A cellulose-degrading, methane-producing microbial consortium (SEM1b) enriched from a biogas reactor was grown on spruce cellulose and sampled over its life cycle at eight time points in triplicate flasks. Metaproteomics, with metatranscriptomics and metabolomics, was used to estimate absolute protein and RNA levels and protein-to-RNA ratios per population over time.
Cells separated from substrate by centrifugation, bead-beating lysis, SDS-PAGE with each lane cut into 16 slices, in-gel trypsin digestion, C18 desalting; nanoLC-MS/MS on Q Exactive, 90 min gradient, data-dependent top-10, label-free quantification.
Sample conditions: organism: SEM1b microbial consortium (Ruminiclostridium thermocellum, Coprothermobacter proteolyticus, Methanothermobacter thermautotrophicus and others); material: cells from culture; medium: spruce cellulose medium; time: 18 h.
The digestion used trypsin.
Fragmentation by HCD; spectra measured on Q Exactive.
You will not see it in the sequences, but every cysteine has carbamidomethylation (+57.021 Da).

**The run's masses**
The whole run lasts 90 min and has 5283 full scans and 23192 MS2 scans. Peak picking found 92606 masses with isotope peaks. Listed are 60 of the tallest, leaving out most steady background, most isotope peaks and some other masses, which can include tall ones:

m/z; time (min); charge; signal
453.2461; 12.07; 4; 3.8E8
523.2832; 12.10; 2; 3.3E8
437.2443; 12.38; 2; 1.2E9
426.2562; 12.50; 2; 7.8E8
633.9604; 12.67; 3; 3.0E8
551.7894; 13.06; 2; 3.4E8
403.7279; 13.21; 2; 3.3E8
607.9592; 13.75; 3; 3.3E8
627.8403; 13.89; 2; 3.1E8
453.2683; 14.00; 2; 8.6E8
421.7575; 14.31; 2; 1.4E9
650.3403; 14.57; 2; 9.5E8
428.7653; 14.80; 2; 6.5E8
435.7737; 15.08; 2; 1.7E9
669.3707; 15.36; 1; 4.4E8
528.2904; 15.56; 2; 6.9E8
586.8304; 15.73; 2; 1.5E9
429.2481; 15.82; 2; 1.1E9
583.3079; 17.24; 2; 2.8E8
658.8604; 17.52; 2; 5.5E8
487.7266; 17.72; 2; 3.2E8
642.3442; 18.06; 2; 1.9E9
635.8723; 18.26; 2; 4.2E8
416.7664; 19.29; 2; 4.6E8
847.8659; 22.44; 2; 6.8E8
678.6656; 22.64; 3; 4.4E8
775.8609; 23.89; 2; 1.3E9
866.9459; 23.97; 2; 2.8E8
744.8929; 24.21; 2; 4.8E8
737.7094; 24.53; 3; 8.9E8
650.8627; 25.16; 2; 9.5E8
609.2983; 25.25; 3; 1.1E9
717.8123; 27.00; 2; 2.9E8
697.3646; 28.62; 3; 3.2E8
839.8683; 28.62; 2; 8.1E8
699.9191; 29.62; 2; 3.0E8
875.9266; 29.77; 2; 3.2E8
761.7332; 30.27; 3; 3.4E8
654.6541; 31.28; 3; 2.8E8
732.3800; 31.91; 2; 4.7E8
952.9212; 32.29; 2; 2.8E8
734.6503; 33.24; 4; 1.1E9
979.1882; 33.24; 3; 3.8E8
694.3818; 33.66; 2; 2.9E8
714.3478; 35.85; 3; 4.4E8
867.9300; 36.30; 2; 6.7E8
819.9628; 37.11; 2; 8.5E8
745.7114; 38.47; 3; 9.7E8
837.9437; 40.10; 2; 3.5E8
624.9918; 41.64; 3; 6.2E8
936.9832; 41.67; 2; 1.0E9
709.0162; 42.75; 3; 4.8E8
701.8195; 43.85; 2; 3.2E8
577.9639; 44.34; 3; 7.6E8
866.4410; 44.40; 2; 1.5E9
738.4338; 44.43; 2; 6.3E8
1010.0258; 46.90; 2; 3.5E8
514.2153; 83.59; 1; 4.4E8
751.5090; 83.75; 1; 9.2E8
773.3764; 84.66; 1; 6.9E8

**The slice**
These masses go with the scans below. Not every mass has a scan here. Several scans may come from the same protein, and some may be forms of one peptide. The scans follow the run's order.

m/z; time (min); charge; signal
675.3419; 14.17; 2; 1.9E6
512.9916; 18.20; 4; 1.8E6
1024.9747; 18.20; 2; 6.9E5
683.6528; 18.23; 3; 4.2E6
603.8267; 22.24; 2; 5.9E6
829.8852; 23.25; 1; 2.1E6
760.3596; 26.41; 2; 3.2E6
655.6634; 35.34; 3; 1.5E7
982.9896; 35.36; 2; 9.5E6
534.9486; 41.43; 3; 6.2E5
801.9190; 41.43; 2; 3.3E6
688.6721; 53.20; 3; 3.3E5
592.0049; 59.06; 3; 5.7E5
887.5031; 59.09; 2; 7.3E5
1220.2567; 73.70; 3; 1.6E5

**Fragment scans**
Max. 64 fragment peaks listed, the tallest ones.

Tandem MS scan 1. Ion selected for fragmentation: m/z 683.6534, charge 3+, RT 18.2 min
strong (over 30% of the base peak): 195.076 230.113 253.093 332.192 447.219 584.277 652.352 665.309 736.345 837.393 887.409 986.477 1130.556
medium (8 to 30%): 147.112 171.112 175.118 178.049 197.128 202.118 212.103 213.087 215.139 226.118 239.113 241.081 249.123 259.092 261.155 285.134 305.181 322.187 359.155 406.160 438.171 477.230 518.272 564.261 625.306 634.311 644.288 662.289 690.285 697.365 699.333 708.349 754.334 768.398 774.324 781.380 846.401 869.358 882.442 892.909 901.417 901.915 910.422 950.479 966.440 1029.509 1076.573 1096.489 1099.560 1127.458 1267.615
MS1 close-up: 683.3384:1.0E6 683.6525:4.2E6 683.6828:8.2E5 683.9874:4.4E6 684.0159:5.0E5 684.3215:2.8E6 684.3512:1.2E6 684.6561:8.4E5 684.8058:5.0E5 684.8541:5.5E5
Peptide call: TQEEFFHTFNALHDANK 99%
Protein: Chromosomal replication initiator protein DnaA (dnaA, F4LR73, Tepidanaerobacter acetatoxydans)
Peak assignments:
mz,ion
147.112,y1
202.118,a2
212.103,b2-H2O
213.087,b2-NH3
230.113,b2
239.113,internal-HT
241.081,internal-EE-H2O
249.123,internal-TF
253.093,internal-HD
259.092,internal-EE
261.155,y2
285.134,internal-FH
322.187,internal-ALH
332.192,y3
359.155,b3
406.160,internal-EEF
438.171,internal-HDAN
447.219,y4
584.277,y5
625.306,y11-H2O^2
634.311,y11^2
697.365,y6
699.333,y12-NH3^2
768.398,y7
781.380,y13^2
837.393,y14-NH3^2
882.442,y8
901.417,y15-H2O^2
901.915,y15-NH3^2
910.422,y15^2
1029.509,y9
1130.556,y10
1267.615,y11

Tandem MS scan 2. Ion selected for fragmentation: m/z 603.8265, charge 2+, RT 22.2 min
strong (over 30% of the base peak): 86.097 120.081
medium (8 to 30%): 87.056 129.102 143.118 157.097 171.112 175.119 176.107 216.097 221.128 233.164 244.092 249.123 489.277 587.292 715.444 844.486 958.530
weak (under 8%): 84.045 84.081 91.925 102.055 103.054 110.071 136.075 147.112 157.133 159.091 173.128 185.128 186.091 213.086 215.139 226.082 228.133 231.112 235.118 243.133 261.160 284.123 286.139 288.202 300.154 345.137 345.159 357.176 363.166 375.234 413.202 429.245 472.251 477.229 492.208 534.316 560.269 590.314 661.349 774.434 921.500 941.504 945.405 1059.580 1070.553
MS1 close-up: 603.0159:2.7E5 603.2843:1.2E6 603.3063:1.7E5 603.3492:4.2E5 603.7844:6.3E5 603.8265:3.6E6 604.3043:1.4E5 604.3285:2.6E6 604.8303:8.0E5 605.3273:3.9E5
Peptide call: FTNELINSIR 99%
Protein: Chromosomal replication initiator protein DnaA (dnaA, F4LR73, Tepidanaerobacter acetatoxydans)
Peak assignments:
mz,ion
84.045,immonium E-H2O
86.097,immonium L/I
87.056,immonium N
102.055,immonium E
120.081,immonium F
175.119,y1
215.139,internal-EL-CO
216.097,internal-TN
221.128,a2
226.082,internal-NE-H2O
228.133,internal-IN
231.112,b2-H2O
243.133,internal-EL
244.092,internal-NE
249.123,b2
288.202,y2
345.137,internal-TNE
345.159,b3-H2O
357.176,internal-NEL
363.166,b3
375.234,y3
472.251,y4-NH3
489.277,y4
492.208,b4
715.444,y6
844.486,y7
941.504,y8-NH3
958.530,y8
1059.580,y9

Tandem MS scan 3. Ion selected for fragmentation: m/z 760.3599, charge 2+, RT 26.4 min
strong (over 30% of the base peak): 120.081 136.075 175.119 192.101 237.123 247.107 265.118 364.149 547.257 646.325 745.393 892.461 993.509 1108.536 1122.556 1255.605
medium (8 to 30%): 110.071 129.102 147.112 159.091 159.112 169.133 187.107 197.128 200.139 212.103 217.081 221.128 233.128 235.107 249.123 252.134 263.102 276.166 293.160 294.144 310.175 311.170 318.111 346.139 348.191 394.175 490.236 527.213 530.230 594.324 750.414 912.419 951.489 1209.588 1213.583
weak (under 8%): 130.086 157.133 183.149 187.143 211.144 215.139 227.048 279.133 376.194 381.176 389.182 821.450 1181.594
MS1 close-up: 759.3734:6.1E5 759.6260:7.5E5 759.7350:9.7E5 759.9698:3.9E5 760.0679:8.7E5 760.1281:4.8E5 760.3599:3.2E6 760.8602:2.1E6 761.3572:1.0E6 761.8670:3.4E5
Peptide call: YTFDTFVVGNSNR 99%
Protein: Chromosomal replication initiator protein DnaA (dnaA, F4LR73, Tepidanaerobacter acetatoxydans)
Peak assignments:
mz,ion
120.081,immonium F
136.075,immonium Y
175.119,y1
217.081,internal-DT
221.128,internal-TF-CO
235.107,internal-FD-CO
237.123,a2
247.107,b2-H2O
249.123,internal-TF
263.102,internal-FD
265.118,b2
346.139,internal-TFD-H2O
348.191,internal-TFV
364.149,internal-TFD
376.194,y3
394.175,b3-H2O
490.236,y4
527.213,b4
530.230,y5-NH3
547.257,y5
646.325,y6
745.393,y7
892.461,y8
993.509,y9
1108.536,y10
1255.605,y11

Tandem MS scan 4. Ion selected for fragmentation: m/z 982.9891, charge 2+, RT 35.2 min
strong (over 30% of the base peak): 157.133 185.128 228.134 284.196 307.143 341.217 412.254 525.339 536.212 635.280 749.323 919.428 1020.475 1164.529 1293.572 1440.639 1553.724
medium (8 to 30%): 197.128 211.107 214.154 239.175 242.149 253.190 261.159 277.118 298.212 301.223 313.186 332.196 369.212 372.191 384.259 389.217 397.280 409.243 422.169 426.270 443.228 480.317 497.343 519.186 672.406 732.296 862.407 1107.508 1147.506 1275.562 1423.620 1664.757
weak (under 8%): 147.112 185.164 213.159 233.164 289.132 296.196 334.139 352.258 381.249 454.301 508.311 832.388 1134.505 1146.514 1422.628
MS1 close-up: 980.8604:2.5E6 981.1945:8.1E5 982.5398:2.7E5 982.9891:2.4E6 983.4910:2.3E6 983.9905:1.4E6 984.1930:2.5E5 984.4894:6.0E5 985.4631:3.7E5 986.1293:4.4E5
Peptide call: ALVQLFEGSTGLNVNDCK 75%; else something else 25%
Peak assignments:
mz,ion
147.112,y1
157.133,a2
185.128,b2
185.164,internal-LV-CO
213.159,internal-LV
214.154,internal-QL-CO
228.134,internal-VQ
233.164,internal-LF-CO
242.149,internal-QL
261.159,internal-LF
277.118,internal-FE
284.196,b3
289.132,y2-H2O
307.143,y2
334.139,internal-FEG
341.217,internal-LVQ
384.259,a4
389.217,internal-QLF
412.254,b4
422.169,y3
454.301,internal-LVQL
497.343,a5
508.311,b5-NH3
519.186,y4-NH3
525.339,b5
536.212,y4
635.280,y5
672.406,b6
732.296,y6-NH3
749.323,y6
832.388,y15-H2O^2
862.407,y7
919.428,y8
1020.475,y9
1107.508,y10
1146.514,y11-H2O
1147.506,y11-NH3
1164.529,y11
1275.562,y12-H2O
1293.572,y12
1422.628,y13-H2O
1423.620,y13-NH3
1440.639,y13
1553.724,y14
1664.757,y15-NH3

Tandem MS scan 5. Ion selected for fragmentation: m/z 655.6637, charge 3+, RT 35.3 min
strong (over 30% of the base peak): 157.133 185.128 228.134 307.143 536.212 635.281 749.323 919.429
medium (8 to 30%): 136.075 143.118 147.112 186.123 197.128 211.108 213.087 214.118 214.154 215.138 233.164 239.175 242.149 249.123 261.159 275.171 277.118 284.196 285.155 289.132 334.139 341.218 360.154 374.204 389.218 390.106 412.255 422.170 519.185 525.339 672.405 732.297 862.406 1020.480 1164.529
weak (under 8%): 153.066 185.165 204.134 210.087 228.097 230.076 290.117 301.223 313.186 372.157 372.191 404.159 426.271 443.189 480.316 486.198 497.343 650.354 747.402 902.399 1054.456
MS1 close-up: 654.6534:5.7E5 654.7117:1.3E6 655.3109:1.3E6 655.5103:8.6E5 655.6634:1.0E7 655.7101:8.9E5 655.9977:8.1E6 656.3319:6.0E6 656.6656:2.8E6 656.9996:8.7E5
Peptide call: ALVQLFEGSTGLNVNDCK 75%; else something else 25%
Peak assignments:
mz,ion
147.112,y1
157.133,a2
185.128,b2
186.123,internal-NV-CO
214.118,internal-NV
214.154,internal-QL-CO
228.134,internal-VQ
230.076,internal-ND
233.164,internal-LF-CO
242.149,internal-QL
249.123,internal-FE-CO
261.159,internal-LF
277.118,internal-FE
284.196,b3
285.155,internal-GLN
289.132,y2-H2O
290.117,y2-NH3
307.143,y2
334.139,internal-FEG
341.218,internal-LVQ
389.218,internal-QLF
390.106,internal-NDC
404.159,y3-H2O
412.255,b4
422.170,y3
443.189,internal-NVND
497.343,a5
519.185,y4-NH3
525.339,b5
536.212,y4
635.281,y5
672.405,b6
732.297,y6-NH3
749.323,y6
862.406,y7
902.399,y8-NH3
919.429,y8
1020.480,y9
1164.529,y11

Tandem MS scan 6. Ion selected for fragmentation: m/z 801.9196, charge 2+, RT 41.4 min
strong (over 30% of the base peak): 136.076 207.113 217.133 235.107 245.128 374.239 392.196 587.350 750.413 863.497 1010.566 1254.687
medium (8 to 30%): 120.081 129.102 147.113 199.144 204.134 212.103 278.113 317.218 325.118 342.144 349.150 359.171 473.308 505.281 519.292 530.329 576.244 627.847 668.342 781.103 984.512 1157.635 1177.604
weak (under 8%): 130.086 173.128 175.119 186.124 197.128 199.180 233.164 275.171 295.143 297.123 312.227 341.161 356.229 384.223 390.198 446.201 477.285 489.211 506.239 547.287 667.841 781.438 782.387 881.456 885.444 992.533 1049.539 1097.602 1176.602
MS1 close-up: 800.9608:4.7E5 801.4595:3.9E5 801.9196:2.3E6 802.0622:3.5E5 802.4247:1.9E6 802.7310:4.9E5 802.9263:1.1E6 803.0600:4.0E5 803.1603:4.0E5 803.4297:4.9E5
Peptide call: AYNPFFIYGGVGLGK 99%
Protein: Chromosomal replication initiator protein DnaA (dnaA, F4LR73, Tepidanaerobacter acetatoxydans)
Peak assignments:
mz,ion
120.081,immonium F
129.102,y1-H2O
130.086,y1-NH3
136.076,immonium Y
147.113,y1
186.124,y2-H2O
204.134,y2
207.113,a2
212.103,internal-NP
217.133,internal-PF-CO
235.107,b2
245.128,internal-PF
278.113,internal-YN
295.143,internal-FF
317.218,y3
349.150,b3
356.229,y4-H2O
359.171,internal-NPF
374.239,y4
392.196,internal-PFF
446.201,b4
473.308,y5
505.281,internal-PFFI
506.239,internal-NPFF
530.329,y6
576.244,b5-NH3
587.350,y7
627.847,y12^2
668.342,internal-PFFIY
750.413,y8
863.497,y9
1010.566,y10
1157.635,y11
1254.687,y12

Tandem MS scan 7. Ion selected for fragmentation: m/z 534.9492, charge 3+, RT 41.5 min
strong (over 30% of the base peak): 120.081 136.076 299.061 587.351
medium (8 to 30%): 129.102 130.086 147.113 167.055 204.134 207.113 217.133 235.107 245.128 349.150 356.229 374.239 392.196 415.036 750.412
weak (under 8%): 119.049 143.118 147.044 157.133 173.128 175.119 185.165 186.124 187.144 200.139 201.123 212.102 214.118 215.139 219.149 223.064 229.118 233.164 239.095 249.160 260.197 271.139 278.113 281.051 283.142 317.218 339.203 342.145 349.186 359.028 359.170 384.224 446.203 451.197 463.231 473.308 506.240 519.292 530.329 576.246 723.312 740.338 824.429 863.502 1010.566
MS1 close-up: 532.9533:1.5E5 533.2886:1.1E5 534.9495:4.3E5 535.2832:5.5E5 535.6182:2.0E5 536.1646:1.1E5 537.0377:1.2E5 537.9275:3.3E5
The same neutral mass as scan 6, at another charge and at about the same time. The peaks in common include scan 6's y3, y4, y5, y6, y7, y8, y9 and y10.
Peptide call: AYNPFFIYGGVGLGK 99%
Protein: Chromosomal replication initiator protein DnaA (dnaA, F4LR73, Tepidanaerobacter acetatoxydans)
Peak assignments:
mz,ion
120.081,immonium F
129.102,y1-H2O
130.086,y1-NH3
136.076,immonium Y
147.113,y1
186.124,y2-H2O
204.134,y2
207.113,a2
212.102,internal-NP
214.118,internal-GGV
217.133,internal-PF-CO
235.107,b2
245.128,internal-PF
271.139,internal-GGVG
278.113,internal-YN
317.218,y3
349.150,b3
356.229,y4-H2O
359.170,internal-NPF
374.239,y4
392.196,internal-PFF
446.203,b4
473.308,y5
506.240,internal-NPFF
530.329,y6
576.246,b5-NH3
587.351,y7
723.312,b6-NH3
740.338,b6
750.412,y8
863.502,y9
1010.566,y10

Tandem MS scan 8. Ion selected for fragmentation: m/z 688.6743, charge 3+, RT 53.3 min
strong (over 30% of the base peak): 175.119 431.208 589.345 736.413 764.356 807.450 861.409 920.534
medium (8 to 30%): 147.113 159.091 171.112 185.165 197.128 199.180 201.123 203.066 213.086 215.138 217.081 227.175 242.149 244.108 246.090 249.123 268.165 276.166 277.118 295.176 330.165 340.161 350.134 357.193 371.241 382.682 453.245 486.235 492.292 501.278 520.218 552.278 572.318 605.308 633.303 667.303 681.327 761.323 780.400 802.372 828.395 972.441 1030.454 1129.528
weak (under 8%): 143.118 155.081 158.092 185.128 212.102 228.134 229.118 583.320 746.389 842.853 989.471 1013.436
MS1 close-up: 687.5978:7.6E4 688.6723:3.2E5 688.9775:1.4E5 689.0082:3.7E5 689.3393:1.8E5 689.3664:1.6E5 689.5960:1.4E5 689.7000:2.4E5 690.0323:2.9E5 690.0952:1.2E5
Peptide call: FEWGLITDIQPPDFETR 99%
Protein: Chromosomal replication initiator protein DnaA (dnaA, F4LR73, Tepidanaerobacter acetatoxydans)
Peak assignments:
mz,ion
158.092,y1-NH3
159.091,immonium W
175.119,y1
249.123,a2
276.166,y2
277.118,b2
330.165,internal-ITD
357.193,internal-WGL
382.682,y6^2
431.208,y7^2
486.235,y8-H2O^2
520.218,b4
552.278,y4
605.308,a5
633.303,b5
667.303,y5
746.389,b6
764.356,y6
861.409,y7
972.441,y8-NH3
989.471,y8

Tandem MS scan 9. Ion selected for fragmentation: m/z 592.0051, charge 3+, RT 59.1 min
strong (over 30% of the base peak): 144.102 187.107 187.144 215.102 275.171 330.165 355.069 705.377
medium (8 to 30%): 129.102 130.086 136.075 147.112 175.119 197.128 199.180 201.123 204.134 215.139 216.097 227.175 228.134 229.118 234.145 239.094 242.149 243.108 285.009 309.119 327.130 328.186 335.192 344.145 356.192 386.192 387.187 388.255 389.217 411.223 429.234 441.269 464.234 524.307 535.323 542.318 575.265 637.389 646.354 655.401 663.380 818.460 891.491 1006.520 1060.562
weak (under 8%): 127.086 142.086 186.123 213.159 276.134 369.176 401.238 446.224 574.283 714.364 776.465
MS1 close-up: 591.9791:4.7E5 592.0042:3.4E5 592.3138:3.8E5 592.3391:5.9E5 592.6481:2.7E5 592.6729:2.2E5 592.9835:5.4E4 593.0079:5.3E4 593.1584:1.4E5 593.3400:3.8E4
Peptide call: TIDVLLIDDIQFIAGK 99%
Protein: Chromosomal replication initiator protein DnaA (dnaA, F4LR73, Tepidanaerobacter acetatoxydans)
Peak assignments:
mz,ion
129.102,y1-H2O
130.086,y1-NH3
147.112,y1
186.123,y2-H2O
187.107,y2-NH3
187.144,a2
197.128,b2-H2O
199.180,internal-LL-CO
201.123,internal-ID-CO
204.134,y2
213.159,internal-VL
215.102,internal-DV
215.139,b2
227.175,internal-LL
229.118,internal-ID
242.149,internal-IQ
275.171,y3
276.134,internal-QF
328.186,internal-IDV
330.165,b3
344.145,internal-IDD
388.255,y4
389.217,internal-IQF
401.238,a4
411.223,b4-H2O
429.234,b4
441.269,internal-IDVL
524.307,b5-H2O
535.323,y5
542.318,b5
637.389,b6-H2O
646.354,y6-NH3
655.401,b6
663.380,y6
776.465,y7
891.491,y8
1006.520,y9

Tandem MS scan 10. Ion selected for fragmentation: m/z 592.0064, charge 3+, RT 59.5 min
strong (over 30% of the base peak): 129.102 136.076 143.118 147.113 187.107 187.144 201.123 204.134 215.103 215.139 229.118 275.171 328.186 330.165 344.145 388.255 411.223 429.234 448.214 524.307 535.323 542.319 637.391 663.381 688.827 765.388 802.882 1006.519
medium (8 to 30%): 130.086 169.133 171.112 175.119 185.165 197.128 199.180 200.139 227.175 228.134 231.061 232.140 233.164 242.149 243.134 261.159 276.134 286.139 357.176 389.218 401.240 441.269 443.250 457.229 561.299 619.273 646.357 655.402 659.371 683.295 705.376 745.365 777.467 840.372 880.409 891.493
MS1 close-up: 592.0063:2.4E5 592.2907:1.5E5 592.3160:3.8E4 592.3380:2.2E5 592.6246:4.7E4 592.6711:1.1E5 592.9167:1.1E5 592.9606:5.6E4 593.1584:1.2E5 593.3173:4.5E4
Same precursor as scan 9 and at about the same time. Shared peaks include scan 9's y1, y2, y3, y4, y5, y6, y8 and y9.
Peptide call: TIDVLLIDDIQFIAGK 99%
Protein: Chromosomal replication initiator protein DnaA (dnaA, F4LR73, Tepidanaerobacter acetatoxydans)
Peak assignments:
mz,ion
129.102,y1-H2O
130.086,y1-NH3
147.113,y1
187.107,y2-NH3
187.144,a2
197.128,b2-H2O
199.180,internal-LL-CO
201.123,internal-ID-CO
204.134,y2
215.103,internal-DV
215.139,b2
227.175,internal-LL
229.118,internal-ID
231.061,internal-DD
233.164,internal-FI-CO
242.149,internal-IQ
261.159,internal-FI
275.171,y3
276.134,internal-QF
328.186,internal-IDV
330.165,b3
344.145,internal-IDD
357.176,internal-DIQ
388.255,y4
389.218,internal-IQF
401.240,a4
411.223,b4-H2O
429.234,b4
441.269,internal-IDVL
457.229,internal-LIDD
524.307,b5-H2O
535.323,y5
542.319,b5
637.391,b6-H2O
646.357,y6-NH3
655.402,b6
663.381,y6
891.493,y8
1006.519,y9

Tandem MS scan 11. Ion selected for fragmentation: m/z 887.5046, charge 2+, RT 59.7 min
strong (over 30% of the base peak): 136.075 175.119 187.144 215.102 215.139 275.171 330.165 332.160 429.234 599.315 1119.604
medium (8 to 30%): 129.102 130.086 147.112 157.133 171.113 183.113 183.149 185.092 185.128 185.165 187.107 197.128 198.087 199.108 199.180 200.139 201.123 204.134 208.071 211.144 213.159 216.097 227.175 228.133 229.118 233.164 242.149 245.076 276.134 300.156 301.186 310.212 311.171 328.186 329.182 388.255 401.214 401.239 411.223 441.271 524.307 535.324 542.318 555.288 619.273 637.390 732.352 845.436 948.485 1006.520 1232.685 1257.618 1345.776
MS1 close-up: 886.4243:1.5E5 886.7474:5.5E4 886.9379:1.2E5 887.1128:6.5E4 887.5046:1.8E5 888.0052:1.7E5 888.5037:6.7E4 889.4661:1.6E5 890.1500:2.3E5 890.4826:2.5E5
The same neutral mass as scan 9, in a different charge state. The peaks in common include scan 9's b4, b5, y1, y2, y3, y4, y5 and y9.
Peptide call: TIDVLLIDDIQFIAGK 99%
Protein: Chromosomal replication initiator protein DnaA (dnaA, F4LR73, Tepidanaerobacter acetatoxydans)
Peak assignments:
mz,ion
129.102,y1-H2O
130.086,y1-NH3
147.112,y1
157.133,internal-IA-CO
185.128,internal-IA
185.165,internal-VL-CO
187.107,y2-NH3
187.144,a2
197.128,b2-H2O
199.180,internal-LL-CO
201.123,internal-ID-CO
204.134,y2
213.159,internal-VL
215.102,internal-DV
215.139,b2
227.175,internal-LL
229.118,internal-ID
242.149,internal-IQ
275.171,y3
276.134,internal-QF
328.186,internal-IDV
330.165,b3
388.255,y4
401.239,a4
411.223,b4-H2O
429.234,b4
441.271,internal-IDVL
524.307,b5-H2O
535.324,y5
542.318,b5
637.390,b6-H2O
1006.520,y9
1119.604,y10
1232.685,y11
1345.776,y12

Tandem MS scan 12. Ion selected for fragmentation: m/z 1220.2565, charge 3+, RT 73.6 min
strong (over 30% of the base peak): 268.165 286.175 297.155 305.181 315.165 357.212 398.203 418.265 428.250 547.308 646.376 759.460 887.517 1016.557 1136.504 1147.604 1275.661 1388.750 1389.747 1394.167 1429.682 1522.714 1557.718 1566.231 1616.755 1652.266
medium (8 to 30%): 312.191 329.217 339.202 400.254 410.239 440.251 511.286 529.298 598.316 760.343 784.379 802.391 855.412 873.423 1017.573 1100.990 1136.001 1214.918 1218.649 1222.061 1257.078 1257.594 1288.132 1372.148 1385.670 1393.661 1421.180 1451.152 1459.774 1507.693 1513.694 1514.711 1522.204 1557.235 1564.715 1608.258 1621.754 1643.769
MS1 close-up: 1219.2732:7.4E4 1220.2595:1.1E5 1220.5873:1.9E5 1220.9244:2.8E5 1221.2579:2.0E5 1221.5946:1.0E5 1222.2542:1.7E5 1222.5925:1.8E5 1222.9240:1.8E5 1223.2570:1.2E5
Peptide call: no peptide assigned

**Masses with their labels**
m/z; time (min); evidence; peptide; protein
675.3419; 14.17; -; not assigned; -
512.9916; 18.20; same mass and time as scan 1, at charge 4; TQEEFFHTFNALHDANK; dnaA
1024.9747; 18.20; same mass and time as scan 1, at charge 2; TQEEFFHTFNALHDANK; dnaA
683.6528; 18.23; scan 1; TQEEFFHTFNALHDANK; dnaA
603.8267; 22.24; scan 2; FTNELINSIR; dnaA
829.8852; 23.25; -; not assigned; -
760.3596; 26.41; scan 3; YTFDTFVVGNSNR; dnaA
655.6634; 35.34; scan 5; ALVQLFEGSTGLNVNDCK (uncertain); -
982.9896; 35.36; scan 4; ALVQLFEGSTGLNVNDCK (uncertain); -
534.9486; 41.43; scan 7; AYNPFFIYGGVGLGK; dnaA
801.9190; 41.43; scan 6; AYNPFFIYGGVGLGK; dnaA
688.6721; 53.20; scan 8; FEWGLITDIQPPDFETR; dnaA
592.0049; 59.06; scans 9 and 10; TIDVLLIDDIQFIAGK; dnaA
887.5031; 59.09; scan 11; TIDVLLIDDIQFIAGK; dnaA
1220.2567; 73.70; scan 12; not assigned; -

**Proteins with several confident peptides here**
- Scans 1, 2, 3, 6, 7, 8, 9, 10 and 11: 6 peptides of Chromosomal replication initiator protein DnaA (dnaA, F4LR73, Tepidanaerobacter acetatoxydans). These scans cover residues 120-132, 148-162, 190-199, 212-227, 230-246 and 270-286 of its 453 residues.